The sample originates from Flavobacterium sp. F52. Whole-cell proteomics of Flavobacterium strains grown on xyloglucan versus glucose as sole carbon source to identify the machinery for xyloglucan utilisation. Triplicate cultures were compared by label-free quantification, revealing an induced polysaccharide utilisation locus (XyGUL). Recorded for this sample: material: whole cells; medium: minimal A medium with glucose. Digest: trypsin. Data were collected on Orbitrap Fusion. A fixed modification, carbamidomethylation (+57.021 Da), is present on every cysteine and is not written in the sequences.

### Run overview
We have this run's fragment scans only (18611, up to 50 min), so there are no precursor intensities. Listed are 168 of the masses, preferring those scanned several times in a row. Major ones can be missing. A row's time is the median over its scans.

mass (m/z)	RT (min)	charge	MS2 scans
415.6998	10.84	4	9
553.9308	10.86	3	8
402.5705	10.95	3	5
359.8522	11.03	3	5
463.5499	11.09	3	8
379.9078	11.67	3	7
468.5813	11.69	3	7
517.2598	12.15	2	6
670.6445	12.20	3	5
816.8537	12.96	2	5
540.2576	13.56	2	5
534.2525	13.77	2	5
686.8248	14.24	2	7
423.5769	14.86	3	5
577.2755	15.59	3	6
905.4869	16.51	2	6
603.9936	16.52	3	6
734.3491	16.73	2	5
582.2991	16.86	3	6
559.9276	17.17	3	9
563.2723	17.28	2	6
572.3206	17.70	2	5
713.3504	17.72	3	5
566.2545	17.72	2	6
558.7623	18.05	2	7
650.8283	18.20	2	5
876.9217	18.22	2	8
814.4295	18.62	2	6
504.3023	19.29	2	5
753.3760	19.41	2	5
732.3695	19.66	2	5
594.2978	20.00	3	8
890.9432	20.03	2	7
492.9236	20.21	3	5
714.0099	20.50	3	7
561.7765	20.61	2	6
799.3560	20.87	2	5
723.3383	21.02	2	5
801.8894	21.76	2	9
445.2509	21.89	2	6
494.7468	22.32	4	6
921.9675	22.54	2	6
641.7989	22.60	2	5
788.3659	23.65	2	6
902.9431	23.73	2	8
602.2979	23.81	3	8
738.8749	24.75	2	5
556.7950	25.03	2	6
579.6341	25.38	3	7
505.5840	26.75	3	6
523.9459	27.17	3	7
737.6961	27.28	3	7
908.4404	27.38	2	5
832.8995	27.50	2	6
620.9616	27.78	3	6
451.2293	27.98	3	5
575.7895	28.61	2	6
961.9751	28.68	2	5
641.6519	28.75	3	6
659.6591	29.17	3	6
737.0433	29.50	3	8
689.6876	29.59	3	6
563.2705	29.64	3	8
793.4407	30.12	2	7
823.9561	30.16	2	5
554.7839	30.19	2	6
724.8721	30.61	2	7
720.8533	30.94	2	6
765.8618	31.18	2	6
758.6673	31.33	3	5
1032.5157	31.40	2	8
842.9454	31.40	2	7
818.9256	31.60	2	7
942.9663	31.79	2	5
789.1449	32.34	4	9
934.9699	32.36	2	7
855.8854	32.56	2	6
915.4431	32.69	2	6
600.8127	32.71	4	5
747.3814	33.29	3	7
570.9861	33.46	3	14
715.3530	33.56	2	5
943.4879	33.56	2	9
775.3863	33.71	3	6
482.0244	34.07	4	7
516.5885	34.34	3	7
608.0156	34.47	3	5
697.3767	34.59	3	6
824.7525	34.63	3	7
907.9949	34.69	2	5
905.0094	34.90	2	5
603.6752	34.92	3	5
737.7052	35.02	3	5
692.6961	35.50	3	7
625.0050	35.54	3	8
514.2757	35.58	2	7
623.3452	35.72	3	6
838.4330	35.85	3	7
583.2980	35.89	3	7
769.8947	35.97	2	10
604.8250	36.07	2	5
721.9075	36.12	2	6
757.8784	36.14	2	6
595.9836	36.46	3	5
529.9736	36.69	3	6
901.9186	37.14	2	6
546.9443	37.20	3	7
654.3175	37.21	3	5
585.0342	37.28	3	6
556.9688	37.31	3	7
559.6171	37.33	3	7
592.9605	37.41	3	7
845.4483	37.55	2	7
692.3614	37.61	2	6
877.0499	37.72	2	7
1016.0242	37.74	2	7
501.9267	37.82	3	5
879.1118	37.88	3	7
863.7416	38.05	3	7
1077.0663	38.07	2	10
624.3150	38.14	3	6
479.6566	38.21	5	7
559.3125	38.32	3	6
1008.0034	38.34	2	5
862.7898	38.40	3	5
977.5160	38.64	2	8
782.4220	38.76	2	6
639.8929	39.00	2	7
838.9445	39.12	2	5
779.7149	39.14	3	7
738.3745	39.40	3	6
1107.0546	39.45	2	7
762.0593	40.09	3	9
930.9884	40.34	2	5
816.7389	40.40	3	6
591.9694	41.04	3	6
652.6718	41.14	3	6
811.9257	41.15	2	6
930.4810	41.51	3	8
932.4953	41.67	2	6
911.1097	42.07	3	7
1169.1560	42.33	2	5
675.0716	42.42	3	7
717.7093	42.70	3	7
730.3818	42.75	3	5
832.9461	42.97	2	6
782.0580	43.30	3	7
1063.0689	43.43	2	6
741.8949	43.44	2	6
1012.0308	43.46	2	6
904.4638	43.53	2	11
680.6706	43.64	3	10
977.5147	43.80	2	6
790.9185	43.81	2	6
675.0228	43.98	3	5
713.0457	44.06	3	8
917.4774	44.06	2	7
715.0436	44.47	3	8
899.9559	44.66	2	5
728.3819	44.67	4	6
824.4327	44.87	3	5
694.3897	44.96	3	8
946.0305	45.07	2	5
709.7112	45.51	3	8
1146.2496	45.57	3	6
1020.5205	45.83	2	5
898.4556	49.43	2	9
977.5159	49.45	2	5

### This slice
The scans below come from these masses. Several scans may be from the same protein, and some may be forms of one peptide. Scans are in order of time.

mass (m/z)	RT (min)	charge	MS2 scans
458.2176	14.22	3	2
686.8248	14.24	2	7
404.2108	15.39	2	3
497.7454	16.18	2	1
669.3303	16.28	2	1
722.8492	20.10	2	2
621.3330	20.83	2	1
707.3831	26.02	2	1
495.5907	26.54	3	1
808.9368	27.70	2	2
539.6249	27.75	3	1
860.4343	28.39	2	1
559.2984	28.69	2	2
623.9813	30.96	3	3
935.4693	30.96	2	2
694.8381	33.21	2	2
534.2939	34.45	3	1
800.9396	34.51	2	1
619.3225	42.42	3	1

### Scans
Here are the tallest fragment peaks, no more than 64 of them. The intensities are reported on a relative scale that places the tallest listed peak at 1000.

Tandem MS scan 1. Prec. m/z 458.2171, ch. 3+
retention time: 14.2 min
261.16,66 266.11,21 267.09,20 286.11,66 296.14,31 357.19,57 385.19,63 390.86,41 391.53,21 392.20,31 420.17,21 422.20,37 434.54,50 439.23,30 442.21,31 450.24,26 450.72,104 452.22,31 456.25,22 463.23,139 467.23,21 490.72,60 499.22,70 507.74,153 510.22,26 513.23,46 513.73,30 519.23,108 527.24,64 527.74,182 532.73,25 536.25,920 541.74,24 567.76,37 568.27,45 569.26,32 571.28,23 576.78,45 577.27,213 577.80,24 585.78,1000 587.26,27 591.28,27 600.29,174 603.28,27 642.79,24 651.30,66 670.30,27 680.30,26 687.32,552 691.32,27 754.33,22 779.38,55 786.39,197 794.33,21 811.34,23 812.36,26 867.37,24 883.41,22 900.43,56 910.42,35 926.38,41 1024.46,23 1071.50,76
Annotation: y2+ 261.16 | y3+ 392.20 | y4+ 463.23 | y5+ 600.29 | y6+ 687.32 | y7+ 786.39 | y8+ 900.43 | y8++ 450.72 | y9++ 507.74 | y10+ 1071.50 | y10++ 536.25 | y11++ 585.78 | y11+++ 390.86 | y12++ 651.30 | y12+++ 434.54 | b6+ 587.26 | b9+ 910.42 | y6-NH3+ 670.30 | y7-NH3++ 385.19 | y8-NH3+ 883.41 | y8-NH3++ 442.21 | y9-NH3++ 499.22 | y10-H2O++ 527.24 | y10-NH3++ 527.74 | y11-H2O++ 576.78 | y11-NH3++ 577.27 | y12-NH3++ 642.79 | parent-H2O+++ 452.22 | int. GNN 286.11
Top hit: AMVGNNVSHAMNK 99%
Source protein: Large ribosomal subunit protein bL28 (rpmB, A0A1G5I0L9, Flavobacterium anhuiense)

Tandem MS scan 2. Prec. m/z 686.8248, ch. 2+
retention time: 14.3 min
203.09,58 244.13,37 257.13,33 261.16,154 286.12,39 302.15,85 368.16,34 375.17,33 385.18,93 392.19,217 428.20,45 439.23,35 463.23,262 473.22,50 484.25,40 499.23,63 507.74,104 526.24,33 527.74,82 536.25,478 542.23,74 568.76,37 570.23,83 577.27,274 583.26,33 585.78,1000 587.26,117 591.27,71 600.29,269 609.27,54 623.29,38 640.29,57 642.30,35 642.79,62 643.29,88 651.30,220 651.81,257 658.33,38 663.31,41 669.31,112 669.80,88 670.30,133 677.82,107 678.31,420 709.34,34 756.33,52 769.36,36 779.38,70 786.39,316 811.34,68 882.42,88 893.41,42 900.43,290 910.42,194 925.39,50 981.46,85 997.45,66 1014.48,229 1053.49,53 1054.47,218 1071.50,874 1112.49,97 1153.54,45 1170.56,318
Same neutral mass as scan 1, at another charge and at about the same time. Shared peaks include scan 1's y5+, y7+, y8+, y9++, y10+, y10++, y11++ and y12++.
Annotation: y2+ 261.16 | y3+ 392.19 | y4+ 463.23 | y5+ 600.29 | y7+ 786.39 | y8+ 900.43 | y9+ 1014.48 | y9++ 507.74 | y10+ 1071.50 | y10++ 536.25 | y11+ 1170.56 | y11++ 585.78 | y12++ 651.30 | b2+ 203.09 | b3+ 302.15 | b5+ 473.22 | b6+ 587.26 | b9+ 910.42 | b10+ 981.46 | b11+ 1112.49 | y2-NH3+ 244.13 | y3-NH3+ 375.17 | y5-NH3+ 583.26 | y6-NH3+ 670.30 | y7-NH3+ 769.36 | y7-NH3++ 385.18 | y8-H2O+ 882.42 | y9-NH3+ 997.45 | y9-NH3++ 499.23 | y10-H2O+ 1053.49 | y10-NH3+ 1054.47 | y10-NH3++ 527.74 | y11-NH3+ 1153.54 | y11-NH3++ 577.27 | y12-H2O++ 642.30 | y12-NH3++ 642.79 | b6-NH3+ 570.23 | b7-NH3+ 669.31 | b8-NH3+ 756.33 | parent-H2O++ 677.82 | parent-NH3++ 678.31 | int. GNN 286.12 | y12-NH3++ iso1 643.29 | y12++ iso1 651.81
Top hit: AMVGNNVSHAMNK 99%
Source protein: Large ribosomal subunit protein bL28 (rpmB, A0A1G5I0L9, Flavobacterium anhuiense)

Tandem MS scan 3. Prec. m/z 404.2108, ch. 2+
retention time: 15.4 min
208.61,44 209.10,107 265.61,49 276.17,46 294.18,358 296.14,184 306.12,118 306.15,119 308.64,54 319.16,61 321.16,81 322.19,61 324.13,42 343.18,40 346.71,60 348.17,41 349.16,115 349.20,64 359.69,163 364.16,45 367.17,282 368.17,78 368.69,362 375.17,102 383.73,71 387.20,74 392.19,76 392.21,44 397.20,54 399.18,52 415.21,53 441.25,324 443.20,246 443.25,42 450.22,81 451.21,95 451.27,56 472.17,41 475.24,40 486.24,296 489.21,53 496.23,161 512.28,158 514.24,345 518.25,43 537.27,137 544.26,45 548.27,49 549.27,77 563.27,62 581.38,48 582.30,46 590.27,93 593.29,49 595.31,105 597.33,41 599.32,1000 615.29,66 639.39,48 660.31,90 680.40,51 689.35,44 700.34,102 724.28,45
Annotation: y2+ 294.18 | y3+ 441.25 | y4+ 512.28 | y5+ 599.32 | y6++ 368.69 | b2+ 209.10 | b3+ 296.14 | b4+ 367.17 | b5+ 514.24 | y2-H2O+ 276.17 | y5-NH3+ 582.30 | y6-H2O++ 359.69 | b4-H2O+ 349.16 | b5-H2O+ 496.23 | a5+ 486.24 | int. SAF 306.15 | int. HSAF 443.20
Top hit: AHSAFFK 99%
Source protein: Enamine deaminase RidA, house cleaning of reactive enamine intermediates, YjgF/YER057c/UK114 family (SAMN02927916_1555, A0ABY0LJF6, Flavobacterium anhuiense)

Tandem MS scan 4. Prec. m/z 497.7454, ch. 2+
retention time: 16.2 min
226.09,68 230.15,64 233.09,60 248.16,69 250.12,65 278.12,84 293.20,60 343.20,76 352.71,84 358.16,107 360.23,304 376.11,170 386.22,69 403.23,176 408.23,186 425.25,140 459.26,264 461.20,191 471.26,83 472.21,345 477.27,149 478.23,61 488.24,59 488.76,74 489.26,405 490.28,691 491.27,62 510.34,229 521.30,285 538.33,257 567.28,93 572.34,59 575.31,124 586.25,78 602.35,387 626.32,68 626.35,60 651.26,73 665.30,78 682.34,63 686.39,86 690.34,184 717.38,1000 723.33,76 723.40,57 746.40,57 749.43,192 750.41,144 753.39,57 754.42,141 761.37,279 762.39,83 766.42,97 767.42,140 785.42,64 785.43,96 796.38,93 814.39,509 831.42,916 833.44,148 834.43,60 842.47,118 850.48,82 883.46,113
Annotation: y3+ 360.23 | y4+ 489.26 | y5+ 602.35 | y6+ 717.38 | y7+ 831.42 | b2+ 278.12 | y3-NH3+ 343.20 | y7-NH3+ 814.39 | b3-NH3+ 376.11 | a2+ 250.12 | int. NDLE 472.21
Top hit: YNDLENVK 99%
Source protein: Glutamate-1-semialdehyde 2,1-aminomutase (hemL, A0AAC9CZE2, Flavobacterium anhuiense)

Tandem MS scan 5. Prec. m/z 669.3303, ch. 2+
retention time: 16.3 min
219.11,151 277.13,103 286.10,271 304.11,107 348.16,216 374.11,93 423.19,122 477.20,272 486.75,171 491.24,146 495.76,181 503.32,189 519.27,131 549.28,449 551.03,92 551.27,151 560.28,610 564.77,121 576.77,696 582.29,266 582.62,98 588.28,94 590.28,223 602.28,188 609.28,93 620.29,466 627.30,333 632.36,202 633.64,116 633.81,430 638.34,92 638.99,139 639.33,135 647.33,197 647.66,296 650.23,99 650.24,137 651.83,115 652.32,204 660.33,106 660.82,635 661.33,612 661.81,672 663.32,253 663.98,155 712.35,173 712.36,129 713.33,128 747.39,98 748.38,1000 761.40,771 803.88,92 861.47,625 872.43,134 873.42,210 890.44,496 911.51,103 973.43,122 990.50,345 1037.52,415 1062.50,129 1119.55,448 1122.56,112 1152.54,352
Annotation: y4+ 491.24 | y5+ 620.29 | y6+ 748.38 | y7+ 861.47 | y8+ 990.50 | y8++ 495.76 | y9+ 1119.55 | y9++ 560.28 | y10++ 633.81 | b2+ 219.11 | b3+ 348.16 | b4+ 477.20 | b5+ 590.28 | b9+ 1062.50 | y5-H2O+ 602.28 | y8-H2O++ 486.75 | y9-H2O++ 551.27 | parent-H2O++ 660.33 | parent-NH3++ 660.82
Top hit: AFEELKENTEK 99%
Source protein: Competence protein (BB050_01600, A0AAC9CYY2, Flavobacterium anhuiense)

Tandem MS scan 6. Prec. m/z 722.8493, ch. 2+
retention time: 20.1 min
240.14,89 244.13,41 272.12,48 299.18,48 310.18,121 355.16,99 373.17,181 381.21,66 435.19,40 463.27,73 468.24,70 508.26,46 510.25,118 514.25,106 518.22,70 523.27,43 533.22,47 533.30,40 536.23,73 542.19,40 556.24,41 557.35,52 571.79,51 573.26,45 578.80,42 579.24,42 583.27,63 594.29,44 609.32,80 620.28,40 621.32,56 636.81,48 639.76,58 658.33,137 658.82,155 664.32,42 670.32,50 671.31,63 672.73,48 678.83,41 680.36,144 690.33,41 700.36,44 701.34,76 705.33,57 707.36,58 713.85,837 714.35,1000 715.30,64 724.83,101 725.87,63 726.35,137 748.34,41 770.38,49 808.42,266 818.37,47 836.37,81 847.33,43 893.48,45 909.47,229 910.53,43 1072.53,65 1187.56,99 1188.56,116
Annotation: y2+ 310.18 | y3+ 381.21 | y4+ 510.25 | y5+ 609.32 | y6+ 680.36 | y7+ 808.42 | y8+ 909.47 | y9+ 1072.53 | y10+ 1187.56 | y10++ 594.29 | y11++ 658.33 | b3+ 373.17 | b4+ 536.23 | b7+ 836.37 | b2-H2O+ 240.14 | b3-H2O+ 355.16 | b4-H2O+ 518.22 | b7-H2O+ 818.37 | parent-H2O++ 713.85 | parent-NH3++ 714.35 | int. KD 244.13 | y10+ iso1 1188.56
Top hit: EKDYTQAVEAYK 99%
Source protein: Tetratricopeptide repeat protein (BB050_01841, A0AAC9D3P7, Flavobacterium anhuiense)

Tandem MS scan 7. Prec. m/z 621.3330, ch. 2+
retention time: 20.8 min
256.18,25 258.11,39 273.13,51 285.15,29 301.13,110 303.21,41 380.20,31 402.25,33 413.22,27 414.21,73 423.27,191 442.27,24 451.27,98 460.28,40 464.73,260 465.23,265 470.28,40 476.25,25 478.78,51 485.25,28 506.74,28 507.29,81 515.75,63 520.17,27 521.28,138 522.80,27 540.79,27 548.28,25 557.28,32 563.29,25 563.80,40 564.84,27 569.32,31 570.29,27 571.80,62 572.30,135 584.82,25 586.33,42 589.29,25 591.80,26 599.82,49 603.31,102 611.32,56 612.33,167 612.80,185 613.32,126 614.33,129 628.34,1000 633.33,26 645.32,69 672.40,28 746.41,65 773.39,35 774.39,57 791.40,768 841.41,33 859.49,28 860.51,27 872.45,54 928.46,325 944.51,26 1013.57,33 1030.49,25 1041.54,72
Annotation: y3+ 402.25 | y5+ 628.34 | y6+ 791.40 | y7+ 928.46 | y7++ 464.73 | y8+ 1041.54 | y8++ 521.28 | y9++ 571.80 | b4+ 451.27 | b5+ 614.33 | y6-H2O+ 773.39 | a4+ 423.27 | a5+ 586.33 | parent-H2O++ 612.33 | int. EQ 258.11 | int. HY-CO 273.13 | int. HY 301.13 | int. IHY 414.21 | y7++ iso1 465.23
Top hit: VTIHYPEQVR 99%
Source protein: NADH-quinone oxidoreductase subunit I (nqo9, A0AAC9GHP6, Flavobacterium anhuiense)

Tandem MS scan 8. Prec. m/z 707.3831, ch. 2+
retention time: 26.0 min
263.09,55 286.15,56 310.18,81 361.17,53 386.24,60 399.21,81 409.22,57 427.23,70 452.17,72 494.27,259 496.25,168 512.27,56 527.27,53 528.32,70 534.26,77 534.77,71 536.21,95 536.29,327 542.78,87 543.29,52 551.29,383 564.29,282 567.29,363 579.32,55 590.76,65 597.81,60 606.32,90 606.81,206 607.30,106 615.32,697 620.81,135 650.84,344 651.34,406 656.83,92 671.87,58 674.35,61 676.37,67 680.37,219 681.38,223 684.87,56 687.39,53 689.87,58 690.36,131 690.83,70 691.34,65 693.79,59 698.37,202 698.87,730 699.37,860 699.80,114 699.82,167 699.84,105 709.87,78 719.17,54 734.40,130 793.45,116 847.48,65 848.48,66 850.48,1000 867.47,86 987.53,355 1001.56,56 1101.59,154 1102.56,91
Annotation: y3+ 409.22 | y4+ 496.25 | y5+ 567.29 | y6+ 680.37 | y7+ 793.45 | y8+ 850.48 | y9+ 987.53 | y9++ 494.27 | y10+ 1101.59 | y10++ 551.29 | y11++ 615.32 | y12++ 650.84 | b4+ 427.23 | b5+ 564.29 | b7+ 734.40 | b8+ 847.48 | y10-NH3++ 542.78 | y11-H2O++ 606.32 | y11-NH3++ 606.81 | a5+ 536.29 | parent-H2O++ 698.37 | parent-NH3++ 698.87 | y12++ iso1 651.34 | parent-NH3++ iso1 699.37 | b8+ iso1 848.48
Top hit: LAQNHGLIASFSR 99%

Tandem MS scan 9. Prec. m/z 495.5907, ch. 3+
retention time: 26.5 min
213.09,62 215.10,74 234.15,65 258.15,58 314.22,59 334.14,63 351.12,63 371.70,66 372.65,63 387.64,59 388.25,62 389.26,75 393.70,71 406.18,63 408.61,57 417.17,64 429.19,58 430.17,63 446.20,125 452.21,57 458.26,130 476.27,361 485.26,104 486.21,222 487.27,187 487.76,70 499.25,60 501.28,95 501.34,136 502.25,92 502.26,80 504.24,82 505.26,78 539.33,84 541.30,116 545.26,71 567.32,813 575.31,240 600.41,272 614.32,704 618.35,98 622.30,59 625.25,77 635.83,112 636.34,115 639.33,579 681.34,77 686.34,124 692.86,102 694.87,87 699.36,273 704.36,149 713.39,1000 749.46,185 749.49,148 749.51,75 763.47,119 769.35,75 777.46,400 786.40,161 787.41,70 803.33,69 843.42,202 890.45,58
Annotation: y2+ 234.15 | y4+ 476.27 | y5+ 639.33 | y6+ 786.40 | y6++ 393.70 | y7+ 843.42 | y11++ 635.83 | b2+ 215.10 | b5+ 541.30 | b7+ 699.36 | b9++ 505.26 | y4-H2O+ 458.26 | y5-NH3+ 622.30 | int. PTTGF 504.24 | y11++ iso1 636.34
Top hit: DVKPTTGFYEISK 99%
Source protein: Enamine deaminase RidA, house cleaning of reactive enamine intermediates, YjgF/YER057c/UK114 family (SAMN02927916_1555, A0ABY0LJF6, Flavobacterium anhuiense)

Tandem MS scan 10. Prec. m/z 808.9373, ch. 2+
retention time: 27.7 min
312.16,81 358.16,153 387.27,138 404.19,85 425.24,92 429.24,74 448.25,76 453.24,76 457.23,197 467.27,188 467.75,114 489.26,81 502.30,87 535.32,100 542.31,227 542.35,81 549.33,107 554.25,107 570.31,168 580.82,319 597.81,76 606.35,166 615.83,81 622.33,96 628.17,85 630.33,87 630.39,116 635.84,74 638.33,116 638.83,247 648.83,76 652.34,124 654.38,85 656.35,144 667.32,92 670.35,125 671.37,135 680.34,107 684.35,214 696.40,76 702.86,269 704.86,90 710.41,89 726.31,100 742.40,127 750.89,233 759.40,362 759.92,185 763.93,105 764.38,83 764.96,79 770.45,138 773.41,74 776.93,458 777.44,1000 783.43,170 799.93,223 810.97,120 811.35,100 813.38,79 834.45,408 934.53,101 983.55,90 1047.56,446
Annotation: y3+ 387.27 | y4+ 502.30 | y5+ 630.39 | y6+ 777.44 | y7+ 834.45 | y8++ 467.27 | y9+ 1047.56 | y10++ 580.82 | y11++ 638.33 | y12++ 702.86 | y13++ 759.40 | b4+ 457.23 | b5+ 570.31 | b6+ 684.35 | b7+ 783.43 | y7-CH4SO+ 770.45 | y13-NH3++ 750.89 | b6-NH3+ 667.32 | a4+ 429.24 | a5+ 542.31 | parent-CH4SO++ 776.93 | parent-H2O++ 799.93 | int. LED 358.16
Top hit: VLEDLNVGM[Oxidation]KDVIR 99%
Source protein: Enamine deaminase RidA, house cleaning of reactive enamine intermediates, YjgF/YER057c/UK114 family (SAMN02927916_1555, A0ABY0LJF6, Flavobacterium anhuiense)

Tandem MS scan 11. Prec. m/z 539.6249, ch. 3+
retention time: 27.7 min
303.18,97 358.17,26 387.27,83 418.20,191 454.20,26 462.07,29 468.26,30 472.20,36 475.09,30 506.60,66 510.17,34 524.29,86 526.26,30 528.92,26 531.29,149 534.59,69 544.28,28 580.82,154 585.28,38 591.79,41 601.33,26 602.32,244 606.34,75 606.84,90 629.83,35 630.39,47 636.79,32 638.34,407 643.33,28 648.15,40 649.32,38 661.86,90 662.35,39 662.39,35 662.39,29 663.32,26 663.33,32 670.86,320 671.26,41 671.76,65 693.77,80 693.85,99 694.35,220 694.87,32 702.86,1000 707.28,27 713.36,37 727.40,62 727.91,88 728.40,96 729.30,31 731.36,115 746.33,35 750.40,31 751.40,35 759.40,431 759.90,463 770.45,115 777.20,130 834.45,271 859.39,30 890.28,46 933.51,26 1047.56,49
Same neutral mass as scan 10, in a different charge state and at about the same time. Recurring here: scan 10's y3+, y5+, y7+, y9+, y10++, y11++, y12++ and y13++.
Annotation: y3+ 387.27 | y5+ 630.39 | y7+ 834.45 | y8+ 933.51 | y9+ 1047.56 | y9++ 524.29 | y10++ 580.82 | y11++ 638.34 | y12++ 702.86 | y13++ 759.40 | y13+++ 506.60 | y7-CH4SO+ 770.45 | y11-CH4SO++ 606.34 | y11-NH3++ 629.83 | y12-CH4SO++ 670.86 | y12-H2O++ 693.85 | y12-NH3++ 694.35 | y13-CH4SO++ 727.40 | y13-H2O++ 750.40 | b13-NH3++ 713.36 | int. EDLN 472.20 | y11-CH4SO++ iso1 606.84 | y13-CH4SO++ iso1 727.91 | y13-CH4SO++ iso2 728.40 | y13++ iso1 759.90
Top hit: VLEDLNVGM[Oxidation]KDVIR 99%
Source protein: Enamine deaminase RidA, house cleaning of reactive enamine intermediates, YjgF/YER057c/UK114 family (SAMN02927916_1555, A0ABY0LJF6, Flavobacterium anhuiense)

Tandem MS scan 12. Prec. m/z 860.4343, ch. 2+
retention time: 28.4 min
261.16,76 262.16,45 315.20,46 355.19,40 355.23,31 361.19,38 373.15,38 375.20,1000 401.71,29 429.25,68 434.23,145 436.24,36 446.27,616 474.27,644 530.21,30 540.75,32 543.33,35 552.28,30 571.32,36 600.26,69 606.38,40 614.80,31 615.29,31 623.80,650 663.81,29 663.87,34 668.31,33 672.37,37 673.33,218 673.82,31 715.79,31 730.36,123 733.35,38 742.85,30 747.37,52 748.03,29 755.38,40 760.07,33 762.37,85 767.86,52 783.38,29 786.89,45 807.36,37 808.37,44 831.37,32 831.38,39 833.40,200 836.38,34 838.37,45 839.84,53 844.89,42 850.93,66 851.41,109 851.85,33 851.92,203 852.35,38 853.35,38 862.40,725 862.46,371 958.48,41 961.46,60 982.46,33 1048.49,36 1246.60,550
Annotation: y11++ 623.80 | y12++ 673.33 | b3+ 375.20 | b4+ 474.27 | b11+ 1246.60 | y11-H2O++ 614.80 | y11-NH3++ 615.29 | a4+ 446.27 | parent-H2O++ 851.41 | parent-NH3++ 851.92 | int. NFV 361.19
Top hit: LNFVNVDTEDVEVAR 35%; alternatively other 65%

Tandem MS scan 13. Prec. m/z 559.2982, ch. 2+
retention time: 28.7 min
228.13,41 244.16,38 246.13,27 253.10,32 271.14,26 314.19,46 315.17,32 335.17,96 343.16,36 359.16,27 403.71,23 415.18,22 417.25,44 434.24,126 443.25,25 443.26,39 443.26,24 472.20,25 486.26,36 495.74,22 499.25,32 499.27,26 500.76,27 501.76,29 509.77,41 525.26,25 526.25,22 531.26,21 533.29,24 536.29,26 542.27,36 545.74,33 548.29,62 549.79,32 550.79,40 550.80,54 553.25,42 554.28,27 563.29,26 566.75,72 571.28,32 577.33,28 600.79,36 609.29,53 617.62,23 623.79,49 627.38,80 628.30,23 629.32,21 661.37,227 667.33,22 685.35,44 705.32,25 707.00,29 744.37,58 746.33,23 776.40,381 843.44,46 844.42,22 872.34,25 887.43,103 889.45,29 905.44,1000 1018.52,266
Compared with scan 11, the neutral mass is about 499.27 Da lighter. Shifted by that mass, divided by the ion's charge: scan 11's y7+ to 335.17 (y3+ here), y8+ to 434.24 (y4+ here), y9+ to 548.29 (y5+ here), y13++ to 509.77 (y9++ here).
Annotation: y3+ 335.17 | y4+ 434.24 | y5+ 548.29 | y6+ 661.37 | y7+ 776.40 | y8+ 905.44 | y9+ 1018.52 | y9++ 509.77 | y5-NH3+ 531.26 | y8-H2O+ 887.43 | y9-H2O++ 500.76 | b6-NH3+ 667.33 | parent-NH3++ 550.79 | int. LN 228.13 | int. NVG 271.14 | int. DLN 343.16 | int. EDLN 472.20
Top hit: VLEDLNVGMK 99%
Source protein: Enamine deaminase RidA, house cleaning of reactive enamine intermediates, YjgF/YER057c/UK114 family (SAMN02927916_1555, A0ABY0LJF6, Flavobacterium anhuiense)

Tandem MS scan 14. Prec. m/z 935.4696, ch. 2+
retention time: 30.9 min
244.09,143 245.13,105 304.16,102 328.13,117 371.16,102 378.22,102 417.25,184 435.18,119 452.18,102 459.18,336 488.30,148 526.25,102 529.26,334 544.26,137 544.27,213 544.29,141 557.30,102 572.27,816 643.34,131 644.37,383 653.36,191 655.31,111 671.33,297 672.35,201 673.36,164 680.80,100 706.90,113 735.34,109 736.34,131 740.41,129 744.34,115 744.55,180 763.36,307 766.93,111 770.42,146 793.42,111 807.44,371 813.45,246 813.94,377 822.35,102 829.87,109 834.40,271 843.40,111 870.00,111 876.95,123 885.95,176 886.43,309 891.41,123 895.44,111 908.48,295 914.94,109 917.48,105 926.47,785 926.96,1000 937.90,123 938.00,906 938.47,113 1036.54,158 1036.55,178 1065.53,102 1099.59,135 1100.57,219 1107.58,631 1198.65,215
Annotation: y2+ 304.16 | y3+ 417.25 | y5+ 644.37 | y6+ 807.44 | y7+ 908.48 | y8+ 1036.54 | y9+ 1107.58 | b5+ 529.26 | b7+ 763.36 | b8+ 834.40 | parent-H2O++ 926.47 | parent-NH3++ 926.96
Top hit: VKADDAYAQTYNIIER 75%; alternatively VKADDAYAQTYNILER 25%
These differ only by I and L, which have the same mass.
Source protein: Enamine deaminase RidA, house cleaning of reactive enamine intermediates, YjgF/YER057c/UK114 family (SAMN02927916_1555, A0ABY0LJF6, Flavobacterium anhuiense)

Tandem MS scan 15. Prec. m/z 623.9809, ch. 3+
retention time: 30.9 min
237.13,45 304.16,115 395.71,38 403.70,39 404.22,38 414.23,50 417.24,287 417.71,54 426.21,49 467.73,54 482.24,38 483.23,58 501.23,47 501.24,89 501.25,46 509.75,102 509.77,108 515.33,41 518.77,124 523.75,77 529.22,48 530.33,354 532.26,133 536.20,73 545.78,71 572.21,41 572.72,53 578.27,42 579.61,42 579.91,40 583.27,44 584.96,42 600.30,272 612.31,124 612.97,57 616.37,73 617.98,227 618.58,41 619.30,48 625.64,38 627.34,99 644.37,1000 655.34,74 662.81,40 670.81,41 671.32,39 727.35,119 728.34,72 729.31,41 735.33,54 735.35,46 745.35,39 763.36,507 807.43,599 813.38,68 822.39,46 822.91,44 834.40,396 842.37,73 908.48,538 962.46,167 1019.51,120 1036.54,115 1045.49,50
Annotation: y2+ 304.16 | y3+ 417.24 | y4+ 530.33 | y5+ 644.37 | y6+ 807.43 | y6++ 404.22 | y7+ 908.48 | y8+ 1036.54 | y8++ 518.77 | b4+ 414.23 | b6+ 600.30 | b7+ 763.36 | b8+ 834.40 | b9+ 962.46 | b10++ 532.26 | b12++ 670.81 | b13++ 727.35 | y5-NH3+ 627.34 | y6-NH3++ 395.71 | y8-NH3+ 1019.51 | y8-H2O++ 509.77 | y9-NH3++ 545.78 | y14-NH3++ 813.38 | b6-NH3+ 583.27 | b7-H2O+ 745.35 | b10-H2O+ 1045.49 | parent-H2O+++ 617.98
Top hit: VKADDAYAQTYNIIER 75%; alternatively VKADDAYAQTYNILER 25%
These differ only by I and L, which have the same mass.
Source protein: Enamine deaminase RidA, house cleaning of reactive enamine intermediates, YjgF/YER057c/UK114 family (SAMN02927916_1555, A0ABY0LJF6, Flavobacterium anhuiense)

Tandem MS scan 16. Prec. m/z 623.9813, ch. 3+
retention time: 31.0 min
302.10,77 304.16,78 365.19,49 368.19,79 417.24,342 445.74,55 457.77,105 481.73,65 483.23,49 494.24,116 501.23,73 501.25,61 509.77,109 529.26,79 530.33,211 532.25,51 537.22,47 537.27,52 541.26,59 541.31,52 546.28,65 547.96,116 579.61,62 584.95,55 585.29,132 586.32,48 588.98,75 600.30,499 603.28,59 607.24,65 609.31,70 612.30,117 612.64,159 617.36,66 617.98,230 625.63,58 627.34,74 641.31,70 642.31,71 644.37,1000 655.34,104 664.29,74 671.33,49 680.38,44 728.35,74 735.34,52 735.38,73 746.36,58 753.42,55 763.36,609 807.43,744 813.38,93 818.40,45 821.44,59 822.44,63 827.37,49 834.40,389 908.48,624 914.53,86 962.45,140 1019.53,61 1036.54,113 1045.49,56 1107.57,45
Annotation: y2+ 304.16 | y3+ 417.24 | y4+ 530.33 | y5+ 644.37 | y6+ 807.43 | y7+ 908.48 | y8+ 1036.54 | y9+ 1107.57 | b5+ 529.26 | b6+ 600.30 | b7+ 763.36 | b8+ 834.40 | b9+ 962.45 | b9++ 481.73 | b10++ 532.25 | y5-NH3+ 627.34 | y7-H2O++ 445.74 | y8-H2O++ 509.77 | y14-NH3++ 813.38 | b10-H2O+ 1045.49 | parent-H2O+++ 617.98 | int. ADD 302.10
Top hit: VKADDAYAQTYNIIER 75%; alternatively VKADDAYAQTYNILER 25%
These differ only by I and L, which have the same mass.
Source protein: Enamine deaminase RidA, house cleaning of reactive enamine intermediates, YjgF/YER057c/UK114 family (SAMN02927916_1555, A0ABY0LJF6, Flavobacterium anhuiense)

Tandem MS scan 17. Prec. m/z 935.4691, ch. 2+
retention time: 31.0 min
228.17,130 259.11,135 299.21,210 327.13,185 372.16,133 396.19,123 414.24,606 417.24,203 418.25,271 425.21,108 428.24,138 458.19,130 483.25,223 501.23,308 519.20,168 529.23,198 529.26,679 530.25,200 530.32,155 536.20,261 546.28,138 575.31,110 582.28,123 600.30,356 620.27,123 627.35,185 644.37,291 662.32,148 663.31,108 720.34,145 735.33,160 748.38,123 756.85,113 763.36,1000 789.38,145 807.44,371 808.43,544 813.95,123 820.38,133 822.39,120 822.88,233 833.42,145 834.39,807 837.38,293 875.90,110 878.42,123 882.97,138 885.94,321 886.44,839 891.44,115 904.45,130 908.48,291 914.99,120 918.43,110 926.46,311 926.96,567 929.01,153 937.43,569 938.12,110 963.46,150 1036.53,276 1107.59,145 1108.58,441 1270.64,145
Annotation: y3+ 417.24 | y4+ 530.32 | y5+ 644.37 | y6+ 807.44 | y7+ 908.48 | y8+ 1036.53 | y9+ 1107.59 | y10+ 1270.64 | y15++ 885.94 | b2+ 228.17 | b3+ 299.21 | b4+ 414.24 | b5+ 529.26 | b6+ 600.30 | b7+ 763.36 | b8+ 834.39 | y5-NH3+ 627.35 | y7-NH3+ 891.44 | y12-NH3++ 720.34 | b6-H2O+ 582.28 | parent-H2O++ 926.46 | parent-NH3++ 926.96
Top hit: VKADDAYAQTYNIIER 75%; alternatively VKADDAYAQTYNILER 25%
These differ only by I and L, which have the same mass.
Source protein: Enamine deaminase RidA, house cleaning of reactive enamine intermediates, YjgF/YER057c/UK114 family (SAMN02927916_1555, A0ABY0LJF6, Flavobacterium anhuiense)

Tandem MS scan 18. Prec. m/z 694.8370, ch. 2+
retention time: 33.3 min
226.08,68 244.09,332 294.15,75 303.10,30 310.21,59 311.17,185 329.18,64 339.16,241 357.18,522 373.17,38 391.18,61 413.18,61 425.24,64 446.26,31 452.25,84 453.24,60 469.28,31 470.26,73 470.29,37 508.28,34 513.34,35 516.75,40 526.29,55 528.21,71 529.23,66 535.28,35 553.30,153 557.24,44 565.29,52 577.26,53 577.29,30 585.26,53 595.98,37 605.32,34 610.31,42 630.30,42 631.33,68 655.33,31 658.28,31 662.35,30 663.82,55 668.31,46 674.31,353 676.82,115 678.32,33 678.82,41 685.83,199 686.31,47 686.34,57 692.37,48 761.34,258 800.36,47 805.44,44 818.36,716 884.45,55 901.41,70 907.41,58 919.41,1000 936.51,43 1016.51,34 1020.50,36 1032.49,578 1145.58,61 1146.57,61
Annotation: y3+ 391.18 | y4+ 577.26 | y5+ 674.31 | y6+ 761.34 | y7+ 818.36 | y8+ 919.41 | y9+ 1032.49 | y9++ 516.75 | y10+ 1145.58 | b2+ 244.09 | b3+ 357.18 | b4+ 470.26 | y3-H2O+ 373.17 | y7-H2O+ 800.36 | y8-H2O+ 901.41 | b2-H2O+ 226.08 | b3-H2O+ 339.16 | b4-H2O+ 452.25 | b4-NH3+ 453.24 | b5-H2O+ 553.30 | b6-H2O+ 610.31 | a3+ 329.18 | parent-H2O++ 685.83 | int. PWE 413.18 | int. PWED 528.21
Top hit: ENILTGSPWEDK 99%
Source protein: Enamine deaminase RidA, house cleaning of reactive enamine intermediates, YjgF/YER057c/UK114 family (SAMN02927916_1555, A0ABY0LJF6, Flavobacterium anhuiense)

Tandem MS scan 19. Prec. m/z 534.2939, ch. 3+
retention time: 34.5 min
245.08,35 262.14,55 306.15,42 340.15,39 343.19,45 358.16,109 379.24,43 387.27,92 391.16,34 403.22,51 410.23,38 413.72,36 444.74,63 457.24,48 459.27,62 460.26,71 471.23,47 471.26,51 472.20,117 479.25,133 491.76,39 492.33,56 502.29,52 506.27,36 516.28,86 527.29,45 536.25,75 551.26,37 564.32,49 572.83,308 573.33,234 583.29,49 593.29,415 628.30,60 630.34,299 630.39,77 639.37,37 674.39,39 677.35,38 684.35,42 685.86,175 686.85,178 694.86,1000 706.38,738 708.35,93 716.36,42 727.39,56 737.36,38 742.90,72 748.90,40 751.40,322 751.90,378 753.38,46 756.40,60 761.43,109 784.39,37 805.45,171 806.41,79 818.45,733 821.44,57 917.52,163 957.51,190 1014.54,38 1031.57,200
Compared with scan 11, this peptide measures about 15.99 Da lighter. Recurring here: that scan's y3+ and y5+. Shifted by that mass, divided by the ion's charge: that scan's y7+ to 818.45, y8+ to 917.52, y9+ to 1031.57, y9++ to 516.28, y10++ to 572.83.
Annotation: y3+ 387.27 | y4+ 502.29 | y5+ 630.39 | y6+ 761.43 | y7+ 818.45 | y8+ 917.52 | y8++ 459.27 | y9+ 1031.57 | y9++ 516.28 | y10++ 572.83 | y11++ 630.34 | y12++ 694.86 | y13++ 751.40 | b6+ 684.35 | y9-NH3+ 1014.54 | y10-NH3++ 564.32 | y12-H2O++ 685.86 | y13-NH3++ 742.90 | int. LED-H2O 340.15 | int. LED 358.16 | int. EDLN 472.20 | y13++ iso1 751.90
Top hit: VLEDLNVGMKDVIR 99%
Source protein: Enamine deaminase RidA, house cleaning of reactive enamine intermediates, YjgF/YER057c/UK114 family (SAMN02927916_1555, A0ABY0LJF6, Flavobacterium anhuiense)

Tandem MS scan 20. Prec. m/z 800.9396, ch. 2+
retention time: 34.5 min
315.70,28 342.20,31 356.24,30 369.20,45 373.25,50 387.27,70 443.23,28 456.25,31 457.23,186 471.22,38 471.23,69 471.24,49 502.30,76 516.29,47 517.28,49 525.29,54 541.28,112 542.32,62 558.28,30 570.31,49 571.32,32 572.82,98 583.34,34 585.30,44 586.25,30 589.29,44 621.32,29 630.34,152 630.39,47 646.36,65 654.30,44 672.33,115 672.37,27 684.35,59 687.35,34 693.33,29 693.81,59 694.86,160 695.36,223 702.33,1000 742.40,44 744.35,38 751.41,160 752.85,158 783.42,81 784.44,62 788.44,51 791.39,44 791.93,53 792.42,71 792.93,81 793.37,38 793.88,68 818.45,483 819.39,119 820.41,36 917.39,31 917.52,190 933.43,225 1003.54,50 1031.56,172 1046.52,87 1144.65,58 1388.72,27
Same neutral mass as scan 19, in a different charge state and at about the same time. Shared peaks include that scan's y7+, y8+, y9+, y9++, y10++, y11++, y12++ and y13++.
Annotation: y3+ 387.27 | y4+ 502.30 | y5+ 630.39 | y7+ 818.45 | y8+ 917.52 | y9+ 1031.56 | y9++ 516.29 | y10+ 1144.65 | y10++ 572.82 | y11++ 630.34 | y12+ 1388.72 | y12++ 694.86 | y13++ 751.41 | b3+ 342.20 | b4+ 457.23 | b5+ 570.31 | b6+ 684.35 | b7+ 783.42 | y13-H2O++ 742.40 | b10-H2O++ 541.28 | a5+ 542.32 | parent-H2O++ 791.93 | parent-NH3++ 792.42 | y12++ iso1 695.36 | parent-NH3++ iso1 792.93
Top hit: VLEDLNVGMKDVIR 99%
Source protein: Enamine deaminase RidA, house cleaning of reactive enamine intermediates, YjgF/YER057c/UK114 family (SAMN02927916_1555, A0ABY0LJF6, Flavobacterium anhuiense)

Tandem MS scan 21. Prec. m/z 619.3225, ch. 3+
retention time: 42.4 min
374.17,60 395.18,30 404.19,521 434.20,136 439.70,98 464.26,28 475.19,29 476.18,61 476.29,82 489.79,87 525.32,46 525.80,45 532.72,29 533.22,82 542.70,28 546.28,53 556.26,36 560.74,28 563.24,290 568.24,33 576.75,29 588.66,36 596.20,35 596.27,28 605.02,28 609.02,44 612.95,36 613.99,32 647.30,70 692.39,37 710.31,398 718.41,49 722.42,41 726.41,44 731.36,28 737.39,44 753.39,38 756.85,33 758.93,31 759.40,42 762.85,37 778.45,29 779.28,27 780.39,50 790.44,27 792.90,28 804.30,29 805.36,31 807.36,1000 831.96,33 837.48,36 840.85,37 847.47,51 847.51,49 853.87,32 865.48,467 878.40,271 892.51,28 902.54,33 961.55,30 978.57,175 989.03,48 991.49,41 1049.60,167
Annotation: y4+ 434.20 | y5+ 563.24 | y6+ 710.31 | y7+ 807.36 | y7++ 404.19 | y8+ 878.40 | y8++ 439.70 | y9+ 991.49 | b6+ 718.41 | b7+ 865.48 | b8+ 978.57 | b8++ 489.79 | b9+ 1049.60 | y7-H2O++ 395.18 | b7-H2O+ 847.47 | int. PFE 374.17
Top hit: IKIEFSFIAPFEGSDR 90%

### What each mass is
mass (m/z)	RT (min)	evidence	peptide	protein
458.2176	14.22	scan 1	AMVGNNVSHAMNK	rpmB
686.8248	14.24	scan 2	AMVGNNVSHAMNK	rpmB
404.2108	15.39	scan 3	AHSAFFK	Enamine deaminase RidA, house cleaning of reactive enamine intermediates, YjgF/YER057c/UK114 family (A0ABY0LJF6)
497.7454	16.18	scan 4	YNDLENVK	hemL
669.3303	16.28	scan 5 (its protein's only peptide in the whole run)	AFEELKENTEK	Competence protein (A0AAC9CYY2) (rests on one peptide)
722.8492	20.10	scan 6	EKDYTQAVEAYK	Tetratricopeptide repeat protein (A0AAC9D3P7)
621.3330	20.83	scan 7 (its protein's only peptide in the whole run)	VTIHYPEQVR	nqo9 (rests on one peptide)
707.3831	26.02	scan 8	LAQNHGLIASFSR	-
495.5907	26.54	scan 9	DVKPTTGFYEISK	Enamine deaminase RidA, house cleaning of reactive enamine intermediates, YjgF/YER057c/UK114 family (A0ABY0LJF6)
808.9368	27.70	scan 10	VLEDLNVGM[Oxidation]KDVIR	Enamine deaminase RidA, house cleaning of reactive enamine intermediates, YjgF/YER057c/UK114 family (A0ABY0LJF6)
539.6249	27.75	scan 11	VLEDLNVGM[Oxidation]KDVIR	Enamine deaminase RidA, house cleaning of reactive enamine intermediates, YjgF/YER057c/UK114 family (A0ABY0LJF6)
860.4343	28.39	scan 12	LNFVNVDTEDVEVAR (only a guess)	-
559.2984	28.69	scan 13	VLEDLNVGMK	Enamine deaminase RidA, house cleaning of reactive enamine intermediates, YjgF/YER057c/UK114 family (A0ABY0LJF6)
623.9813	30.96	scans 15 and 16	VKADDAYAQTYNIIER (I or L uncertain)	Enamine deaminase RidA, house cleaning of reactive enamine intermediates, YjgF/YER057c/UK114 family (A0ABY0LJF6)
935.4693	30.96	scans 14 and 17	VKADDAYAQTYNIIER (I or L uncertain)	Enamine deaminase RidA, house cleaning of reactive enamine intermediates, YjgF/YER057c/UK114 family (A0ABY0LJF6)
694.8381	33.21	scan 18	ENILTGSPWEDK	Enamine deaminase RidA, house cleaning of reactive enamine intermediates, YjgF/YER057c/UK114 family (A0ABY0LJF6)
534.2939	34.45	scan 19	VLEDLNVGMKDVIR	Enamine deaminase RidA, house cleaning of reactive enamine intermediates, YjgF/YER057c/UK114 family (A0ABY0LJF6)
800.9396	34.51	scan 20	VLEDLNVGMKDVIR	Enamine deaminase RidA, house cleaning of reactive enamine intermediates, YjgF/YER057c/UK114 family (A0ABY0LJF6)
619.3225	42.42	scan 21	IKIEFSFIAPFEGSDR	-

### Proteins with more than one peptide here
- Scans 3, 9, 10, 11, 13, 14, 15, 16, 17, 18, 19 and 20: 6 peptides of Enamine deaminase RidA, house cleaning of reactive enamine intermediates, YjgF/YER057c/UK114 family (SAMN02927916_1555, A0ABY0LJF6, Flavobacterium anhuiense). These scans cover residues 4-15, 42-57, 61-74 and 91-110 of its 126 residues.